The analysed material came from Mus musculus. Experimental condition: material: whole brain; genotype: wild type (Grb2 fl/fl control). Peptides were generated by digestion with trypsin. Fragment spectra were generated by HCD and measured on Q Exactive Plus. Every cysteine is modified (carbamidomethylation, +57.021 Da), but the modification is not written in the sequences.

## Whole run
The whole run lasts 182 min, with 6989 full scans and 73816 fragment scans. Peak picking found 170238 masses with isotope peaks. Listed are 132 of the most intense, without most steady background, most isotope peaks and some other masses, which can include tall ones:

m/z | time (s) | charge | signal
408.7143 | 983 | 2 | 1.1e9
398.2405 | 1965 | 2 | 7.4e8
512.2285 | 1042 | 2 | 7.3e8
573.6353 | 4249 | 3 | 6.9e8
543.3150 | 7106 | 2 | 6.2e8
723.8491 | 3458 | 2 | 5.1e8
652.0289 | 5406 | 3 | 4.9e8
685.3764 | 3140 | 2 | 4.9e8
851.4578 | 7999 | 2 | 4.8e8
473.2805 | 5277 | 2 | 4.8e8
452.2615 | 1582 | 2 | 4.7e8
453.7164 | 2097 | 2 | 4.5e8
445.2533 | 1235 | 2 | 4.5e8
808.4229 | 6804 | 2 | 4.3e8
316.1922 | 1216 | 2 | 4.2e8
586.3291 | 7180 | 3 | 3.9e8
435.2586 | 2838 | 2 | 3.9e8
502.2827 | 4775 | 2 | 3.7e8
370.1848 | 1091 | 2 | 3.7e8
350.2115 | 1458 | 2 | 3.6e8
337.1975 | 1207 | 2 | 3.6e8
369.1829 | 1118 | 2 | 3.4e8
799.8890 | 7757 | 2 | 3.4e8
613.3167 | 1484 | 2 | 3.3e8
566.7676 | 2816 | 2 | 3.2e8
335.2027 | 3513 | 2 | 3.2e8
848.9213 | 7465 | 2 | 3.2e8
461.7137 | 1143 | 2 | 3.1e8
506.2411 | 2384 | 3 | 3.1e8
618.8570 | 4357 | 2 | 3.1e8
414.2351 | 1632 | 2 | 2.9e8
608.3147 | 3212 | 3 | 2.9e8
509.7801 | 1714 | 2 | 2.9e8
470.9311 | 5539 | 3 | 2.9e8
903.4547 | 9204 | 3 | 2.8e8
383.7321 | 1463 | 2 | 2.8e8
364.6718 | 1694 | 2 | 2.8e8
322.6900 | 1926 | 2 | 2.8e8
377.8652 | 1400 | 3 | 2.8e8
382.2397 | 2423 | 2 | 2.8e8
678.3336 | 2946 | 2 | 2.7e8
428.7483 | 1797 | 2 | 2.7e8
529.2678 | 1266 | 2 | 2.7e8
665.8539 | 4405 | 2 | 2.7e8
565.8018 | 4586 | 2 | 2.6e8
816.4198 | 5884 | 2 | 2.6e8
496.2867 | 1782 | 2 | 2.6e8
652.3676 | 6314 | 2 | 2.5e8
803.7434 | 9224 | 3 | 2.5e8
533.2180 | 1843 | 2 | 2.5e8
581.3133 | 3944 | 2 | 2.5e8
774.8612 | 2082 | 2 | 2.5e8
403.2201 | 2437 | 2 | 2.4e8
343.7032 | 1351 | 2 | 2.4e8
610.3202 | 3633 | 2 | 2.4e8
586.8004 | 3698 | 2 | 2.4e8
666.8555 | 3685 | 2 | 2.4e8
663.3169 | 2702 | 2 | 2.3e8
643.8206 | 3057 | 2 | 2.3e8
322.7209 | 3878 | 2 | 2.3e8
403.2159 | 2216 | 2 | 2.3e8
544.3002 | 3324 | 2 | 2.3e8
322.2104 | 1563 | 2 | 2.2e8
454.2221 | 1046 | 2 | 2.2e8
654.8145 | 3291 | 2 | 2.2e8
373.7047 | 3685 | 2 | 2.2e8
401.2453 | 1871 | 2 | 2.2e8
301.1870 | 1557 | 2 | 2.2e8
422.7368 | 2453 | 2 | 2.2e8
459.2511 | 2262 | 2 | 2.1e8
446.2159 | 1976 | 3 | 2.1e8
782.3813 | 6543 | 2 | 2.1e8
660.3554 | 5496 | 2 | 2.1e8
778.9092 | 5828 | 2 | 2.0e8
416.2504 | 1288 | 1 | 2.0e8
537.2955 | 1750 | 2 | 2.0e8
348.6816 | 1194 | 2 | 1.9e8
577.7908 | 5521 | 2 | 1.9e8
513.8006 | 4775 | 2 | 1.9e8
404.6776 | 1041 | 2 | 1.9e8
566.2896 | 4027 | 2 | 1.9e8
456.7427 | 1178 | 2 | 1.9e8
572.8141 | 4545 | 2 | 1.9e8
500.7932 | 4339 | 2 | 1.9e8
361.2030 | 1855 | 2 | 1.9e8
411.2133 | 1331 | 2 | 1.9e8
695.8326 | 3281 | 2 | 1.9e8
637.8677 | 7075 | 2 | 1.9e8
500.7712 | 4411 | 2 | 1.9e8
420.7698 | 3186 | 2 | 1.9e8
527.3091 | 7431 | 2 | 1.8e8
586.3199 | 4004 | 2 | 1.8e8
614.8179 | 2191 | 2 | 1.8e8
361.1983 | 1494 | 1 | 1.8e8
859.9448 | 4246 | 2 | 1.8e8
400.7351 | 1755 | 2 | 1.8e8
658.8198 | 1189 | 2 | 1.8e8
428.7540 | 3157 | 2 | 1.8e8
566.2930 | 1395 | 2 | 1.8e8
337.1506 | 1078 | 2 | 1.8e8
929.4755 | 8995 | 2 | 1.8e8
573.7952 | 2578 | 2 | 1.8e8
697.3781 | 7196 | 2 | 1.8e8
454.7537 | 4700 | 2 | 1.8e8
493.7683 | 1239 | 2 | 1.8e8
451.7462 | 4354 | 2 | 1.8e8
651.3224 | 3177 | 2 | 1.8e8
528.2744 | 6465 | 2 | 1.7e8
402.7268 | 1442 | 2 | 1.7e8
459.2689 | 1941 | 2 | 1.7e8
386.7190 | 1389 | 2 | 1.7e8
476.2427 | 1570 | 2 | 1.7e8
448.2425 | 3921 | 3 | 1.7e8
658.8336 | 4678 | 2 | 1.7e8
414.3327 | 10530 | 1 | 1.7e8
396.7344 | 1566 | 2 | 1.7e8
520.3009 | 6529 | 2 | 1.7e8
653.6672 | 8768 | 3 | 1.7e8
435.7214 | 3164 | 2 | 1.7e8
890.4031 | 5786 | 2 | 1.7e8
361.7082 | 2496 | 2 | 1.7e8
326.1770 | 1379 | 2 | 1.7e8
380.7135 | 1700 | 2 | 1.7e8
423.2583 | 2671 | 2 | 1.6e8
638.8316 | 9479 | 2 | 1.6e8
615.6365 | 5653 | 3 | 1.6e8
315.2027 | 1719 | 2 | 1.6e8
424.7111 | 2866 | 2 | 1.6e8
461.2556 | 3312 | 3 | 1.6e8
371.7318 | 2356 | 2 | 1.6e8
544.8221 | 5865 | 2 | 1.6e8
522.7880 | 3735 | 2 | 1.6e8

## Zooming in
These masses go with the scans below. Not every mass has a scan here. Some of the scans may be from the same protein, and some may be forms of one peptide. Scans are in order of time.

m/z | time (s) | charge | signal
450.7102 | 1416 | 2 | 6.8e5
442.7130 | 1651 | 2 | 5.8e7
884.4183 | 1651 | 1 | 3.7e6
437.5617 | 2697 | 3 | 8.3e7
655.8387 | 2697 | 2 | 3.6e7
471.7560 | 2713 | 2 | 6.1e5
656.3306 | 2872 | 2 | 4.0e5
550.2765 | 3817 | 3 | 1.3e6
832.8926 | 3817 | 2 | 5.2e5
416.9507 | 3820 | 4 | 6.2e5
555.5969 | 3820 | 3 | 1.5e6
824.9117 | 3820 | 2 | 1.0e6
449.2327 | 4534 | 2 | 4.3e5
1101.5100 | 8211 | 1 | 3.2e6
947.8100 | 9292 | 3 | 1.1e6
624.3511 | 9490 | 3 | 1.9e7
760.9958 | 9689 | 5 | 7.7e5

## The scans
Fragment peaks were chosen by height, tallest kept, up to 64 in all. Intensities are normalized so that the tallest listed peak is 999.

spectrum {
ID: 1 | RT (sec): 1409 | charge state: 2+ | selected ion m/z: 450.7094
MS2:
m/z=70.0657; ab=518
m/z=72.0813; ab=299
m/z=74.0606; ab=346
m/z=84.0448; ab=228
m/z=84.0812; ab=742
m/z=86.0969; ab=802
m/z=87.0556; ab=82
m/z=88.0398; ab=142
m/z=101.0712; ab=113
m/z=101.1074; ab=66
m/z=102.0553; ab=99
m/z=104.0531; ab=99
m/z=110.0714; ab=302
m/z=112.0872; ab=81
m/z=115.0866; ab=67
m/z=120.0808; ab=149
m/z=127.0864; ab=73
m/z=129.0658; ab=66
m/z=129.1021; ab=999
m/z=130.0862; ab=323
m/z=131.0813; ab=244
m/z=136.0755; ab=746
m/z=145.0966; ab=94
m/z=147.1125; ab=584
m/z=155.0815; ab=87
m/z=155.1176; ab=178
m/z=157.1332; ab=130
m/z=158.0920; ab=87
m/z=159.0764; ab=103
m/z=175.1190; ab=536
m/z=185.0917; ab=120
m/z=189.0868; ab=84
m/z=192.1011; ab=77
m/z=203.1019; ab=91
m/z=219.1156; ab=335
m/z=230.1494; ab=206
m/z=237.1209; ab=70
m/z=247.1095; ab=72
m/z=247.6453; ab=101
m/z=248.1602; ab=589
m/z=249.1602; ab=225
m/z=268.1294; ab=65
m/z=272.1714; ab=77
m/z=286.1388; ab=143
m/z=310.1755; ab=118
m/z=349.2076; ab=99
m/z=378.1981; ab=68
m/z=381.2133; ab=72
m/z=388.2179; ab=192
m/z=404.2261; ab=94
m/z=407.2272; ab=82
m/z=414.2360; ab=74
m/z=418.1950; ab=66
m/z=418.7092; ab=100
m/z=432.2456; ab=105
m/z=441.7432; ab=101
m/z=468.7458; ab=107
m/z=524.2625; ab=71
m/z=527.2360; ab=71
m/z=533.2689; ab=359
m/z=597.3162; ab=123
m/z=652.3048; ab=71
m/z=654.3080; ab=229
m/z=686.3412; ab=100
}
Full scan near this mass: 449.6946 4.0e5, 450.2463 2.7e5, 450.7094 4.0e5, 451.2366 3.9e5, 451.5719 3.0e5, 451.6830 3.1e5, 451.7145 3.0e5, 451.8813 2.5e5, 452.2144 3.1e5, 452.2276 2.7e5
Fragment matches: Imm-V at 72.08, Imm-K-NH3 at 84.08, Imm-D at 88.04, Imm-K at 101.11, Imm-M at 104.05, y1-H2O at 129.10, y1-NH3 at 130.09, Imm-Y at 136.08, y1 at 147.11, a2 at 219.12, b2 at 247.11, y2 at 310.18, y3 at 381.21, precursor-CH4SO^2+ at 418.71, y6 at 654.31
Call: M(ox)VSADAYK (confidence 0.98)
Protein: 2',3'-cyclic-nucleotide 3'-phosphodiesterase (Cnp, P16330)

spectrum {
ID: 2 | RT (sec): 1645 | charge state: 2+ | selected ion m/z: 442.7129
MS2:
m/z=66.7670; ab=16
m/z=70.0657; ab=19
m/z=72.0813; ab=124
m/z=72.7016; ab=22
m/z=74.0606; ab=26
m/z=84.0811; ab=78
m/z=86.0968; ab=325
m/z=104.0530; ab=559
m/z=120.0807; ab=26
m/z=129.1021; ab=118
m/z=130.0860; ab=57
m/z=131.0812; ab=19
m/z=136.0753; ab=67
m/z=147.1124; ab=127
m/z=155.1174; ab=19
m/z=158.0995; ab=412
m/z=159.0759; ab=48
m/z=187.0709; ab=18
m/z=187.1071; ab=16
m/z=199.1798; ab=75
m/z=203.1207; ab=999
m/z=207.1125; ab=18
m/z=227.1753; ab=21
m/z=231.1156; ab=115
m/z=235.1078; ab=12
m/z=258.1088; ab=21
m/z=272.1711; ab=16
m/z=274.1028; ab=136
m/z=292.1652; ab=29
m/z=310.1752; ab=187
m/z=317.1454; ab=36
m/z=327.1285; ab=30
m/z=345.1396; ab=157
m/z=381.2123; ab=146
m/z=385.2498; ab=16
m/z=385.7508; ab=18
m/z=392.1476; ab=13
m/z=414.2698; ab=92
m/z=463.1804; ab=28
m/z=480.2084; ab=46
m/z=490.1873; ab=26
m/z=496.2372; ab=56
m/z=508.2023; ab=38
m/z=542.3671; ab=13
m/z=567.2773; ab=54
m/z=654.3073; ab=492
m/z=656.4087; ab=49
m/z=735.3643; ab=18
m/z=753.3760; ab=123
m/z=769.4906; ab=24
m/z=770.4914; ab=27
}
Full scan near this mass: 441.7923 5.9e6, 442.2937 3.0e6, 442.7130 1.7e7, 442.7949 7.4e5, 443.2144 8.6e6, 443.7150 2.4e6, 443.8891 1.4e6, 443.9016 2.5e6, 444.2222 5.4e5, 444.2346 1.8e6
Relative to scan 1, the neutral mass is about 15.99 Da lighter. Shared peaks include that scan's y1, y2, y3 and y6. Shifted by that mass: scan 1's b2 to 231.12.
Fragment matches: Imm-V at 72.08, Imm-K-NH3 at 84.08, Imm-M at 104.05, y1-H2O at 129.10, y1-NH3 at 130.09, int. SA-CO at 131.08, Imm-Y at 136.08, y1 at 147.11, int. SA at 159.08, int. AD at 187.07, int. VS at 187.11, a2 at 203.12, int. AY-CO at 207.11, b2 at 231.12, int. AY at 235.11, int. ADA at 258.11, int. SAD at 274.10, y2-H2O at 292.17, y2 at 310.18, int. SADA at 345.14, y3 at 381.21, y4 at 496.24, y5 at 567.28, y6 at 654.31, y7-H2O at 735.36, y7 at 753.38
Call: MVSADAYK (confidence 0.99)
Protein: 2',3'-cyclic-nucleotide 3'-phosphodiesterase (Cnp, P16330)

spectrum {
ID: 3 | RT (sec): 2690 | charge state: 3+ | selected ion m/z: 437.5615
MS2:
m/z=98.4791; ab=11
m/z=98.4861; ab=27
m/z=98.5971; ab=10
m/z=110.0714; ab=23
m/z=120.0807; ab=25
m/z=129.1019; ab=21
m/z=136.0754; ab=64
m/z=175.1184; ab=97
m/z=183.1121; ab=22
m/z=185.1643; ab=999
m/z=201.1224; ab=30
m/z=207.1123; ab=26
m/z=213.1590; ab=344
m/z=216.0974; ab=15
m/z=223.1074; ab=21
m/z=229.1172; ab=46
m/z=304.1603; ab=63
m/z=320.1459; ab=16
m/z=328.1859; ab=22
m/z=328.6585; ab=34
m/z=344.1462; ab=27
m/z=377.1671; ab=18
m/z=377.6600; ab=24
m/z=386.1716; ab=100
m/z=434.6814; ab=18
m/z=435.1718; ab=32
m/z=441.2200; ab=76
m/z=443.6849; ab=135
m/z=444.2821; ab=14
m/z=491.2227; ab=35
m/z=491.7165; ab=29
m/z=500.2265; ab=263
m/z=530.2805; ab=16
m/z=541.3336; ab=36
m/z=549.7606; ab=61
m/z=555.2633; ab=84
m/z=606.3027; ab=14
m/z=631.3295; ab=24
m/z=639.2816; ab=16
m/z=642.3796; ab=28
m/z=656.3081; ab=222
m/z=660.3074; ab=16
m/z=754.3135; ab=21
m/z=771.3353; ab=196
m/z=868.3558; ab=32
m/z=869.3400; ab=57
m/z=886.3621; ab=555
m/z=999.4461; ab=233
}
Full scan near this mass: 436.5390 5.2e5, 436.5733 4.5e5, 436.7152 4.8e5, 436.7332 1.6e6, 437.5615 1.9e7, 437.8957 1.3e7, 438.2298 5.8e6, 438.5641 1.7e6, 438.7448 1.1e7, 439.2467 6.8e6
Fragment matches: Imm-H at 110.07, y1 at 175.12, a2 at 185.16, int. LD-CO at 201.12, b2 at 213.16, int. TN at 216.10, int. LD at 229.12, y2 at 304.16, y5-NH3^2+ at 320.15, int. VLD at 328.19, y5^2+ at 328.66, int. LDD at 344.15, y6-H2O^2+ at 377.17, y6-NH3^2+ at 377.66, y6^2+ at 386.17, y7-H2O^2+ at 434.68, y7-NH3^2+ at 435.17, y3 at 441.22, y7^2+ at 443.68, y8-H2O^2+ at 491.22, y8-NH3^2+ at 491.72, y8^2+ at 500.23, y9^2+ at 549.76, y4 at 555.26, y10^2+ at 606.30, y5-NH3 at 639.28, y5 at 656.31, y6-NH3 at 754.31, y6 at 771.34, y7-H2O at 868.36, y7-NH3 at 869.34, y7 at 886.36, y8 at 999.45
Call: VLVLDDTNHER (confidence 0.99)
Protein: 2',3'-cyclic-nucleotide 3'-phosphodiesterase (Cnp, P16330)

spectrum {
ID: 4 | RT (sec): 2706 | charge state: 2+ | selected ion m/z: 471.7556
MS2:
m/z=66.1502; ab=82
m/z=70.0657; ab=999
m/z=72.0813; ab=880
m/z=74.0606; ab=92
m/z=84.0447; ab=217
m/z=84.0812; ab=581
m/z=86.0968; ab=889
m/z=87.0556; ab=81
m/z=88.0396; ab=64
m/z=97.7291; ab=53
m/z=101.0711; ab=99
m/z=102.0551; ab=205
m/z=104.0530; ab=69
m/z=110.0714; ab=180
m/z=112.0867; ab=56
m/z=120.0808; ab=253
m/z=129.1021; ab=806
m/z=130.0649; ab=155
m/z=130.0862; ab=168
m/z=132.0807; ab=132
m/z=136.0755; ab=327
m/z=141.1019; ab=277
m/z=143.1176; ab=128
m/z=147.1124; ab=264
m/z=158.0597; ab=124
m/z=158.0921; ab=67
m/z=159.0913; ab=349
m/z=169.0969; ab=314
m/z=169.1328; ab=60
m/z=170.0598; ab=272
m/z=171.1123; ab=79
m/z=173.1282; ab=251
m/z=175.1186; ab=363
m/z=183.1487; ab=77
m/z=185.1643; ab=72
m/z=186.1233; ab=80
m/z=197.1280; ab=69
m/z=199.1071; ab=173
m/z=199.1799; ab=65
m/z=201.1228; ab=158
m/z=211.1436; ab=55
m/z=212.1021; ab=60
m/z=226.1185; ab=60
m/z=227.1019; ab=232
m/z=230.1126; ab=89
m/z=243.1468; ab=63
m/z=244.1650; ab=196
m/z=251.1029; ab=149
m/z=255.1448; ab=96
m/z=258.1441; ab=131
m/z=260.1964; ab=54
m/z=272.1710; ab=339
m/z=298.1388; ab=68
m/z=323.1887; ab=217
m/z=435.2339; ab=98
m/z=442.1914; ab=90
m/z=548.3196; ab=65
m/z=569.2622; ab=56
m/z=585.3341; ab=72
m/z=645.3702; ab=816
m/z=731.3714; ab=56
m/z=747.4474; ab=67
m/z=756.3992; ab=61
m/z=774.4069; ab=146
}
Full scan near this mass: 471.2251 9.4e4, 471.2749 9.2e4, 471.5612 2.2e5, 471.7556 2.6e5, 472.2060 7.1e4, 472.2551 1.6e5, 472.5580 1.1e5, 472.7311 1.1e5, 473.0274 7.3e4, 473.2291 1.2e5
Fragment matches: Imm-P at 70.07, Imm-E-H2O at 84.04, Imm-L/I at 86.10, Imm-E at 102.06, Imm-R-NH3 at 112.09, Imm-Y at 136.08, a2 at 141.10, y1-NH3 at 158.09, b2 at 169.10, y1 at 175.12, y2-NH3 at 255.14, y2 at 272.17, b3 at 298.14, y5^2+ at 323.19, y3 at 435.23, y4 at 548.32, y5 at 645.37, y6-H2O at 756.40, y6 at 774.41
Call: APEPLYPR (confidence 0.99)
Protein: DnaJ homolog subfamily B member 5 (Dnajb5, O89114)

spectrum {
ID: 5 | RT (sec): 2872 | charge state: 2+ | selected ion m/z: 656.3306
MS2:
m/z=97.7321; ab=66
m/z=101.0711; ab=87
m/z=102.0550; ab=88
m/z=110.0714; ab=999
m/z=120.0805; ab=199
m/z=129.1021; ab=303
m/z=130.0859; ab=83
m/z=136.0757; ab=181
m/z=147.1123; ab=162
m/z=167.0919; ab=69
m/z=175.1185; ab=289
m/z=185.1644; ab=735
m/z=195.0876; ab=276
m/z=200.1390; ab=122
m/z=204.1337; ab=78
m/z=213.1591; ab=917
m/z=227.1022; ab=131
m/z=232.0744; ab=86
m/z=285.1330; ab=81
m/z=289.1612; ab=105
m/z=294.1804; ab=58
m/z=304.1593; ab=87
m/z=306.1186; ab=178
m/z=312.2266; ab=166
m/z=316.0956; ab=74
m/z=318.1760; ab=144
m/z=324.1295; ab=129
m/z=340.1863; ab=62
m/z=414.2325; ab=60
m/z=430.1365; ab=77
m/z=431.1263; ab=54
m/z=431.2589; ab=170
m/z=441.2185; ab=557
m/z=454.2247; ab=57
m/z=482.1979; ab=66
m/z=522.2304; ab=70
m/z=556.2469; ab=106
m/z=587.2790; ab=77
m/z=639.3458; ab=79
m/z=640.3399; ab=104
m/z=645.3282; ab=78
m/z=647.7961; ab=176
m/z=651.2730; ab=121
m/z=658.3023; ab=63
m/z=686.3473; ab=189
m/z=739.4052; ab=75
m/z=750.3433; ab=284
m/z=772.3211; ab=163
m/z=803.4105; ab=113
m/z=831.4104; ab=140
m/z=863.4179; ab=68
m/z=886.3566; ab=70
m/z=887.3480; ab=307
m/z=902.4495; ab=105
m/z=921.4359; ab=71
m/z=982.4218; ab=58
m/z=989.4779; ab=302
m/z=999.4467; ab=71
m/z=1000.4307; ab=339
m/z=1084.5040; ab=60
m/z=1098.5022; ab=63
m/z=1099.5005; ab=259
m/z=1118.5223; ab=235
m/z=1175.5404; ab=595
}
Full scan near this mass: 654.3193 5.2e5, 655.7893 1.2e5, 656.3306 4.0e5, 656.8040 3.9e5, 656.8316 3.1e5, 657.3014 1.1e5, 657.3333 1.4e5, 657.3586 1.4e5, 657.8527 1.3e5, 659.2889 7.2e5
Against scan 3, this peptide measures about 0.98 Da heavier. Recurring here: that scan's b2, y1, y2 and y3. Shifted by that mass: scan 3's y4 to 556.25, y6 to 772.32, y7 to 887.35, y8 to 1000.43.
Fragment matches: Imm-E at 102.06, Imm-H at 110.07, y1 at 175.12, a2 at 185.16, b2 at 213.16, y2 at 304.16, b3 at 312.23, y3 at 441.22, y4 at 556.25, y6 at 772.32, y7 at 887.35, y8-H2O at 982.42, y8 at 1000.43, y9 at 1099.50
Call: VLVLDDTN(deam)HER (confidence 0.99)
Protein: 2',3'-cyclic-nucleotide 3'-phosphodiesterase (Cnp, P16330)

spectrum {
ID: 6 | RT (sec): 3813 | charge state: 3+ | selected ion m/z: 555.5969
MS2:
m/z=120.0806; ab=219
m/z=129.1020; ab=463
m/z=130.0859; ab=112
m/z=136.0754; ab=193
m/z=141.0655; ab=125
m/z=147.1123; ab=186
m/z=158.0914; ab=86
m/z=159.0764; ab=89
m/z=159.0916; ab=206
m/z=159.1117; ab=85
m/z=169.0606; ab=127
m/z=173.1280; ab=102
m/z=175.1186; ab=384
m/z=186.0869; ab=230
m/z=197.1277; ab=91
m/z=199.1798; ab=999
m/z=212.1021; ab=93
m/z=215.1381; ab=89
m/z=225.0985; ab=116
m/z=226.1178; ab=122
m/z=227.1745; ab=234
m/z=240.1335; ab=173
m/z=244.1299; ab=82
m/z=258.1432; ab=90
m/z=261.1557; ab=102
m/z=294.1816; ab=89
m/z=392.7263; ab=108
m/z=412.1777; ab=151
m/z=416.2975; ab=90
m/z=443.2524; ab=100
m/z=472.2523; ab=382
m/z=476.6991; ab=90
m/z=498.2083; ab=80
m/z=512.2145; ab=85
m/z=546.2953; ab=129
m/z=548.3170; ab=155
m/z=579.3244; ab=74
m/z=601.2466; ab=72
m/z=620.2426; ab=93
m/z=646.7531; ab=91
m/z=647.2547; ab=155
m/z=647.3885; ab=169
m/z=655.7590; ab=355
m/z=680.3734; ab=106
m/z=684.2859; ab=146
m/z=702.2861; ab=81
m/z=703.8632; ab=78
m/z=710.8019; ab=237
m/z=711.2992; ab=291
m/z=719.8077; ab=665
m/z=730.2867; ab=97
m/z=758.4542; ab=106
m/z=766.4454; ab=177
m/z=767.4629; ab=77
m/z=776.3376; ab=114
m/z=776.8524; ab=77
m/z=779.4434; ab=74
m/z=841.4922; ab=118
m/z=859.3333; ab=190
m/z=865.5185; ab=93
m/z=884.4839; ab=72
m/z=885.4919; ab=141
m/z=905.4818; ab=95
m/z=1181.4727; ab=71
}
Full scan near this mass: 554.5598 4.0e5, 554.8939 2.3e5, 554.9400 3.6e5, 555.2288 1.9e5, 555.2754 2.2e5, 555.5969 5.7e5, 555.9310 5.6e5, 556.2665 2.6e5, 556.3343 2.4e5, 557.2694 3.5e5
Fragment matches: y1-H2O at 129.10, y1-NH3 at 130.09, y1 at 147.11, a2 at 199.18, b2 at 227.17, int. ASV-H2O at 240.13, y2-NH3 at 244.13, int. ASV at 258.14, y2 at 261.16, y4 at 472.25, y9^2+ at 498.21, y13^2+ at 684.29, y14-H2O^2+ at 710.80, y14-NH3^2+ at 711.30, y14^2+ at 719.81, y11 at 1181.47
Call: LIASVADDEAAVPNNK and a calcium ion in place of two protons (+37.947 Da), position not fixed by the fragments (confidence 0.90)
Protein: L-lactate dehydrogenase B chain (Ldhb, P16125)

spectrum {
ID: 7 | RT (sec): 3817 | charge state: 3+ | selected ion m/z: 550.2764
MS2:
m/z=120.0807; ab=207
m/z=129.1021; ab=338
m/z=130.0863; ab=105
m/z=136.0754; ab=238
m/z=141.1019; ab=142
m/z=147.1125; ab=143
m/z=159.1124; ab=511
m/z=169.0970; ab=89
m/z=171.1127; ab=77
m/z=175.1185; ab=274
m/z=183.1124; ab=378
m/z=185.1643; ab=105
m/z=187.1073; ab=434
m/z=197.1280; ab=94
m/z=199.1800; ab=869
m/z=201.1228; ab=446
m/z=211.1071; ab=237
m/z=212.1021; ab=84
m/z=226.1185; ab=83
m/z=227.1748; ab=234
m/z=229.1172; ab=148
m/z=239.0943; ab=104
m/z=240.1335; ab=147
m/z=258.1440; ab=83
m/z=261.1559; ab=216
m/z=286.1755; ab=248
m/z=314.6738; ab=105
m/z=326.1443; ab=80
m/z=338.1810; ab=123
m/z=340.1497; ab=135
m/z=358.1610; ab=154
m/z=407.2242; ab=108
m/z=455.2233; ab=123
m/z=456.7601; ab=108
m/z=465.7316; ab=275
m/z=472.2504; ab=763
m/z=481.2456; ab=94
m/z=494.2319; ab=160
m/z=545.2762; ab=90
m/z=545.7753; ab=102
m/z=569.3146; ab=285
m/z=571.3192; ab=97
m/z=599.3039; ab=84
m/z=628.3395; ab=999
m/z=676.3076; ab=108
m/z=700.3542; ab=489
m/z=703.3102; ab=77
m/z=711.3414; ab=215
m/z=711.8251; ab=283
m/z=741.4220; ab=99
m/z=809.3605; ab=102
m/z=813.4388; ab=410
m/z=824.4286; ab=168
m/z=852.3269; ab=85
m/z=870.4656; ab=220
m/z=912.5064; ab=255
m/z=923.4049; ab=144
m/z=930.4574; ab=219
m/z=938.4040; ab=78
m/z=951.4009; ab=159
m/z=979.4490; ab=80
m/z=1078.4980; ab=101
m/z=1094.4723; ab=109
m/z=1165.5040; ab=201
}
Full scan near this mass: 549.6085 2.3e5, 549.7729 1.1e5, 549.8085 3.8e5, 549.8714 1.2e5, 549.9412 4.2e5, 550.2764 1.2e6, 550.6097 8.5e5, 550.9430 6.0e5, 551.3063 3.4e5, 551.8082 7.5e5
Relative to scan 6, the neutral mass is about 15.96 Da lighter. Recurring here: that scan's b2, y1, y2 and y4. Moved by the same mass, divided by the ion's charge: that scan's y11 to 1165.50, y13^2+ to 676.31, y14^2+ to 711.83.
Fragment matches: y1-H2O at 129.10, y1-NH3 at 130.09, y1 at 147.11, a2 at 199.18, b2 at 227.17, int. ASV-H2O at 240.13, int. ASV at 258.14, y2 at 261.16, int. PNN at 326.14, y4-NH3 at 455.22, y4 at 472.25, y5 at 571.32, y13^2+ at 676.31, y14-NH3^2+ at 703.31, y14^2+ at 711.83, y9 at 979.45, b11 at 1078.50, y10 at 1094.47, y11 at 1165.50
Call: LIASVADDEAAVPNNK plus a sodium ion in place of a proton (+21.982 Da), site not determined (confidence 0.90)
Protein: L-lactate dehydrogenase B chain (Ldhb, P16125)

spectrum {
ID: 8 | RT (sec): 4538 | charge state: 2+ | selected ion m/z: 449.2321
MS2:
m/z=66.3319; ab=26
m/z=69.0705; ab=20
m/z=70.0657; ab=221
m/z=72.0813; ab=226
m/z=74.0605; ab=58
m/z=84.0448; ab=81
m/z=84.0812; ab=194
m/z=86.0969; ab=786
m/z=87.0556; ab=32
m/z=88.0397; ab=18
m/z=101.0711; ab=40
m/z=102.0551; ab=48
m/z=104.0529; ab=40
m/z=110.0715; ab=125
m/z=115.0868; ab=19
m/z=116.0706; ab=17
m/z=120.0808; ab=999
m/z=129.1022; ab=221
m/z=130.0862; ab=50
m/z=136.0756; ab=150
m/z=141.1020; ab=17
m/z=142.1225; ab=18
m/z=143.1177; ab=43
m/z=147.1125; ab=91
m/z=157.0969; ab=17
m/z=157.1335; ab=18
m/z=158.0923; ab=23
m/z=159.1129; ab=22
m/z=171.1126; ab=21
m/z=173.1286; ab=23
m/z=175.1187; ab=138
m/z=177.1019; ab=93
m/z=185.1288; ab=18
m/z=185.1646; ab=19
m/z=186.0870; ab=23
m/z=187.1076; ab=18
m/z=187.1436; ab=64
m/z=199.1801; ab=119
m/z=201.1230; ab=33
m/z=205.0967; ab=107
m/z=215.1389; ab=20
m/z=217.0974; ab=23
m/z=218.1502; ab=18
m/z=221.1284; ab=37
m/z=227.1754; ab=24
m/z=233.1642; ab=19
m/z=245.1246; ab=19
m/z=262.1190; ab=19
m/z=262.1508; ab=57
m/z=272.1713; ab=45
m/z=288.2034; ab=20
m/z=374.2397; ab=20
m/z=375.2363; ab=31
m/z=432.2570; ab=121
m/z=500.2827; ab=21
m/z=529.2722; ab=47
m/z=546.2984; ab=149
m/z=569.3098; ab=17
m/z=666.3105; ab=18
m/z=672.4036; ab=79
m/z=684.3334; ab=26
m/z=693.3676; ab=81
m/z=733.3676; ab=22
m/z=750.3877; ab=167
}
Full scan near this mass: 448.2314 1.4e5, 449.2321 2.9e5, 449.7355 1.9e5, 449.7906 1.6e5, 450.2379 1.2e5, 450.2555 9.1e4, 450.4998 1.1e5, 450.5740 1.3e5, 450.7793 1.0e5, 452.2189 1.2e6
Fragment matches: Imm-L/I at 86.10, Imm-N at 87.06, Imm-F at 120.08, int. GL-CO at 143.12, y1-NH3 at 158.09, int. GL at 171.11, int. LS-CO at 173.13, y1 at 175.12, a2 at 177.10, int. LS at 201.12, b2 at 205.10, y2-NH3 at 245.12, int. FN at 262.12, y2 at 262.15, y3 at 375.24, y4 at 432.26, y5-NH3 at 529.27, y5 at 546.30, y6 at 693.37, y7-NH3 at 733.37, y7 at 750.39
Call: FGFNGLSR (confidence 0.99)
Protein: DnaJ homolog subfamily B member 5 (Dnajb5, O89114)

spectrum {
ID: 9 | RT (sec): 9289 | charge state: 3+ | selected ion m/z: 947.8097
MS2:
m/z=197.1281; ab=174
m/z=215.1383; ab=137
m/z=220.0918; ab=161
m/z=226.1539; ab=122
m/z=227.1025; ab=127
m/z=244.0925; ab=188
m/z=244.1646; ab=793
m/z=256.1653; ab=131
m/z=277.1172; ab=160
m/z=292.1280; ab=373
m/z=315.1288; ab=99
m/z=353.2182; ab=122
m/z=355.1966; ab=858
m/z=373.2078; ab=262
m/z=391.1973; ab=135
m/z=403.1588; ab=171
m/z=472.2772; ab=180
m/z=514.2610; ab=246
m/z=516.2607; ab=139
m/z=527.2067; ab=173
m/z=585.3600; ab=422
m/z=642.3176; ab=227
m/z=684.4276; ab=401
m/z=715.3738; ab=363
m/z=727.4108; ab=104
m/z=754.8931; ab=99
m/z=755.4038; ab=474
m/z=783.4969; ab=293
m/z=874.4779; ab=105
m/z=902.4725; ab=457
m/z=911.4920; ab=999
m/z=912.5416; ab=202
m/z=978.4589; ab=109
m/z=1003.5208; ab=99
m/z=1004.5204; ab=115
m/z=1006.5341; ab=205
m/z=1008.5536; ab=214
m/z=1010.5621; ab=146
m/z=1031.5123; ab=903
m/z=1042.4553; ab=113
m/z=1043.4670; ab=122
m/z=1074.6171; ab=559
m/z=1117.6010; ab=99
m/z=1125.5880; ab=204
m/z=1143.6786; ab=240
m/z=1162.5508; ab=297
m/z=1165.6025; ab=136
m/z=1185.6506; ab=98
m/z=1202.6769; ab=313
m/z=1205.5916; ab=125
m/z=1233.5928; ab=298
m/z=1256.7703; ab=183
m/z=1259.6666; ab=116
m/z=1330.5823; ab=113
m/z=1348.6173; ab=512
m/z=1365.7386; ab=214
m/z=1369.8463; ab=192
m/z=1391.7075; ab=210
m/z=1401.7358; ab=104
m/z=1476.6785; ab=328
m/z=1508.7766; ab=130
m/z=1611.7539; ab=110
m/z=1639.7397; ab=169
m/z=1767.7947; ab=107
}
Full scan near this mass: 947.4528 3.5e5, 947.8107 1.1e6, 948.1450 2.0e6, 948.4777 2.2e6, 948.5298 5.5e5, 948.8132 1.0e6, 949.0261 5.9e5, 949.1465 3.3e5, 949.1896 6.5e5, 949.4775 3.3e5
Fragment matches: y2-H2O at 226.15, int. EP at 227.10, int. DQ at 244.09, y2 at 244.16, int. FE at 277.12, int. QY at 292.13, int. ADQ at 315.13, y3-H2O at 355.20, y3 at 373.21, int. YQV at 391.20, y4 at 472.28, b4 at 514.26, b8^2+ at 516.26, y5 at 585.36, b5 at 642.32, y6 at 684.43, a6 at 727.41, b6 at 755.40, y7 at 783.50, a7 at 874.48, b7 at 902.47, a8 at 1003.52, a8 isotope at 1004.52, b8 at 1031.51, y9 at 1074.62, b9 at 1162.55, y10-NH3 at 1185.65, y10 at 1202.68, a10 at 1205.59, b10 at 1233.59, b11 at 1348.62, y11 at 1365.74, b12 at 1476.68, a13 at 1611.75, b13 at 1639.74, b14 at 1767.79
Call: ERLDQLFEMADQYQYQVVLVEPK (confidence 0.98)
Protein: 2',3'-cyclic-nucleotide 3'-phosphodiesterase (Cnp, P16330)

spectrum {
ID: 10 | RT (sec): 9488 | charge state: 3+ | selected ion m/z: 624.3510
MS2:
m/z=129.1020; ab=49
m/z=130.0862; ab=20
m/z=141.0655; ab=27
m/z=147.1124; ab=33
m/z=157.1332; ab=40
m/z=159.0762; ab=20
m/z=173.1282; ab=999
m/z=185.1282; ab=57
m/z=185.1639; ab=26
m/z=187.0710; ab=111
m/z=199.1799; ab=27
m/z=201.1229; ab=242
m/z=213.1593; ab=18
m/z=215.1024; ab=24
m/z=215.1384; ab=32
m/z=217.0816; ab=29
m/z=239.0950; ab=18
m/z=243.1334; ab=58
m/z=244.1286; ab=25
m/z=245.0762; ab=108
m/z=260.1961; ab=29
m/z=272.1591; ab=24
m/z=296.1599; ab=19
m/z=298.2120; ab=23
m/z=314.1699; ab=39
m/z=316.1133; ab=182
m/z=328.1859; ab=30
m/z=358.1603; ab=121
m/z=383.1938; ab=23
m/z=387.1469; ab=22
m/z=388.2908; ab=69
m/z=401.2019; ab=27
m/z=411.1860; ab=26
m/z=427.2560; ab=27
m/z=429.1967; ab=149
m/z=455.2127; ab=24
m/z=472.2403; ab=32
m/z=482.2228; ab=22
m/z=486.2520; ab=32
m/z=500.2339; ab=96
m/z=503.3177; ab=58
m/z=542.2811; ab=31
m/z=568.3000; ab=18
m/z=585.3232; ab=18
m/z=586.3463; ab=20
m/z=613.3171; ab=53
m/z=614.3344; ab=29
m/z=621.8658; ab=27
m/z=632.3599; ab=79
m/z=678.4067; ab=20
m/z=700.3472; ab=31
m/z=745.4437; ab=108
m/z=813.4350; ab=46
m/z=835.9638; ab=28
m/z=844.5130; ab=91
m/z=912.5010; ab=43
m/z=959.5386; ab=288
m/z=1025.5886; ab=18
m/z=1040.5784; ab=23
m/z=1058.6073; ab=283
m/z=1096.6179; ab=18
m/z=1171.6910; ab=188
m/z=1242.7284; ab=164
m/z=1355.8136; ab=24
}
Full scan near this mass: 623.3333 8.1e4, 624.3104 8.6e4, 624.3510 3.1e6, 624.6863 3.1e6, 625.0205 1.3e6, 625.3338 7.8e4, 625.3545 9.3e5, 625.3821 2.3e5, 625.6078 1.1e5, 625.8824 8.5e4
Fragment matches: y1-H2O at 129.10, y1-NH3 at 130.09, y1 at 147.11, int. LA-CO at 157.13, int. AD-CO at 159.08, a2 at 173.13, int. LA at 185.13, int. LV-CO at 185.16, int. AD at 187.07, b2 at 201.12, int. LV at 213.16, int. VD at 215.10, int. EL-CO at 215.14, int. DE-CO at 217.08, int. EL at 243.13, int. DK at 244.13, int. DE at 245.08, y2 at 260.20, b3 at 272.16, int. ELA-H2O at 296.16, int. LAL at 298.21, int. ELA at 314.17, int. ADE at 316.11, int. LVD at 328.19, int. DEL at 358.16, y3 at 388.29, int. ELAL at 427.26, int. LADE at 429.20, int. LEDK at 486.25, y4 at 503.32, y10^2+ at 586.35, y11^2+ at 621.87, y5 at 632.36, y12^2+ at 678.41, b7 at 700.35, y6 at 745.44, b8 at 813.44, y15^2+ at 835.96, y7 at 844.51, b9 at 912.50, y8 at 959.54, y9 at 1058.61, y10 at 1171.69, y11 at 1242.73, y12 at 1355.81
Call: SLADELALVDVLEDKLK (confidence 0.98)
Protein: L-lactate dehydrogenase B chain (Ldhb, P16125)

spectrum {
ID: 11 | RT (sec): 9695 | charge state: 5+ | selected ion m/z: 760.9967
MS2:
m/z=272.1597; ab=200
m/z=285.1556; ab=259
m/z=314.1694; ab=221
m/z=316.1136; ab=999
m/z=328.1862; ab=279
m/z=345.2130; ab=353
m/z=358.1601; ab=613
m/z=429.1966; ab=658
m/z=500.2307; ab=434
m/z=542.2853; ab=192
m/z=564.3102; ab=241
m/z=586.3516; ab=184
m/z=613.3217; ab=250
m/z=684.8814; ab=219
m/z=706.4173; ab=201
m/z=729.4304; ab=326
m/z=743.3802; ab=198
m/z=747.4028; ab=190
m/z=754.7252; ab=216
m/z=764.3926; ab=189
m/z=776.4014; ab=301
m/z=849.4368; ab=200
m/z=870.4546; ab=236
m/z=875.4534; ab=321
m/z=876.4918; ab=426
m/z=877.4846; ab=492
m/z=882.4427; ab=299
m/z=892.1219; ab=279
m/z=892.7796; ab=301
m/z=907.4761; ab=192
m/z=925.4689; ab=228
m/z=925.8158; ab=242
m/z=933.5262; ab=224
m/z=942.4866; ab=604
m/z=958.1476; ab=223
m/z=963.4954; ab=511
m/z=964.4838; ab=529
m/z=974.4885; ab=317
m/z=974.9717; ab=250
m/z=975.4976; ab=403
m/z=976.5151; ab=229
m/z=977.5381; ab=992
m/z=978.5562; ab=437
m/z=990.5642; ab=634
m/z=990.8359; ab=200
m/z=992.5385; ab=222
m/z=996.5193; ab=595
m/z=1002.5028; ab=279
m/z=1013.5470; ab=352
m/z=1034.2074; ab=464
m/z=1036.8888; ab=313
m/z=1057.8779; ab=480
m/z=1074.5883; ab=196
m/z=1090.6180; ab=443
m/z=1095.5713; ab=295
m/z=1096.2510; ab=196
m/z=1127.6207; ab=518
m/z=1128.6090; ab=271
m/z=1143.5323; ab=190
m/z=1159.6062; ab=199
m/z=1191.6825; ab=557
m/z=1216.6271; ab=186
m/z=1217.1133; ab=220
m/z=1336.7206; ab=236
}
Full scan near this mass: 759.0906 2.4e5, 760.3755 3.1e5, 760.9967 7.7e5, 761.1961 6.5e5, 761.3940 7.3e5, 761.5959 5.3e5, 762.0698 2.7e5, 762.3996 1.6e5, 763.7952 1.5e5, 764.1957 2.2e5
Fragment matches: b3 at 272.16, int. ELA at 314.17, int. ADE at 316.11, y3-NH3 at 328.19, y3 at 345.21, int. DEL at 358.16, int. LADE at 429.20, y10^2+ at 564.31, y5 at 586.35, y12^2+ at 684.88, y23^3+ at 892.12, y8 at 933.53, y25^3+ at 963.50, y9 at 990.56, y26^3+ at 996.52, y27^3+ at 1034.21, y28^3+ at 1057.88, y29^3+ at 1095.57, y10 at 1127.62, y21^2+ at 1216.63
Call: SLADELALVDVLEDKLKGEM(ox)MDLQHGSLFLQTPK at M+1 (confidence 0.65)
Protein: L-lactate dehydrogenase B chain (Ldhb, P16125), if the peptide is right

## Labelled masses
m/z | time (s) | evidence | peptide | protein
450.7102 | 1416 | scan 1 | M(ox)VSADAYK | Cnp
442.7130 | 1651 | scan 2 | MVSADAYK | Cnp
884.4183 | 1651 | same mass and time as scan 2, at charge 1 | MVSADAYK | Cnp
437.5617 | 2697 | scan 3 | VLVLDDTNHER | Cnp
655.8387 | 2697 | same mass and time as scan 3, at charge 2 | VLVLDDTNHER | Cnp
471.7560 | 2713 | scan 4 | APEPLYPR | Dnajb5
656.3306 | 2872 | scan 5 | VLVLDDTN(deam)HER | Cnp
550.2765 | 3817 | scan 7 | LIASVADDEAAVPNNK, carrying a sodium ion in place of a proton (+21.982 Da) at an undetermined site | Ldhb
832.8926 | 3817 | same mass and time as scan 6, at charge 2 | LIASVADDEAAVPNNK and a calcium ion in place of two protons (+37.947 Da), position not fixed by the fragments | Ldhb
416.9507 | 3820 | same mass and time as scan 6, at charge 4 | LIASVADDEAAVPNNK with a calcium ion in place of two protons (+37.947 Da) (unlocalised) | Ldhb
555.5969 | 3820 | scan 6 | LIASVADDEAAVPNNK and a calcium ion in place of two protons (+37.947 Da), position not fixed by the fragments | Ldhb
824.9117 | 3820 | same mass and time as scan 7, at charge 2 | LIASVADDEAAVPNNK with a sodium ion in place of a proton (+21.982 Da) (unlocalised) | Ldhb
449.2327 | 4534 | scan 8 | FGFNGLSR | Dnajb5
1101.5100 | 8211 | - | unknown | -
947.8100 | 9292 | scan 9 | ERLDQLFEMADQYQYQVVLVEPK | Cnp
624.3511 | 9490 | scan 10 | SLADELALVDVLEDKLK | Ldhb
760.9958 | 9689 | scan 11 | SLADELALVDVLEDKLKGEM(ox)MDLQHGSLFLQTPK at M+1 (uncertain) | Ldhb, if the peptide is right

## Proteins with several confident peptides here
- Scans 1, 2, 3, 5 and 9: 3 peptides of 2',3'-cyclic-nucleotide 3'-phosphodiesterase (Cnp, P16330). These scans cover residues 80-87 and 117-150 of its 420 residues.
- Scans 4 and 8: 2 peptides of DnaJ homolog subfamily B member 5 (Dnajb5, O89114). These scans cover residues 144-151 and 156-163 of its 348 residues.
- Scans 6, 7 and 10: 2 peptides of L-lactate dehydrogenase B chain (Ldhb, P16125). These scans cover residues 8-23 and 44-60 of its 334 residues. Scan 11 may belong here too.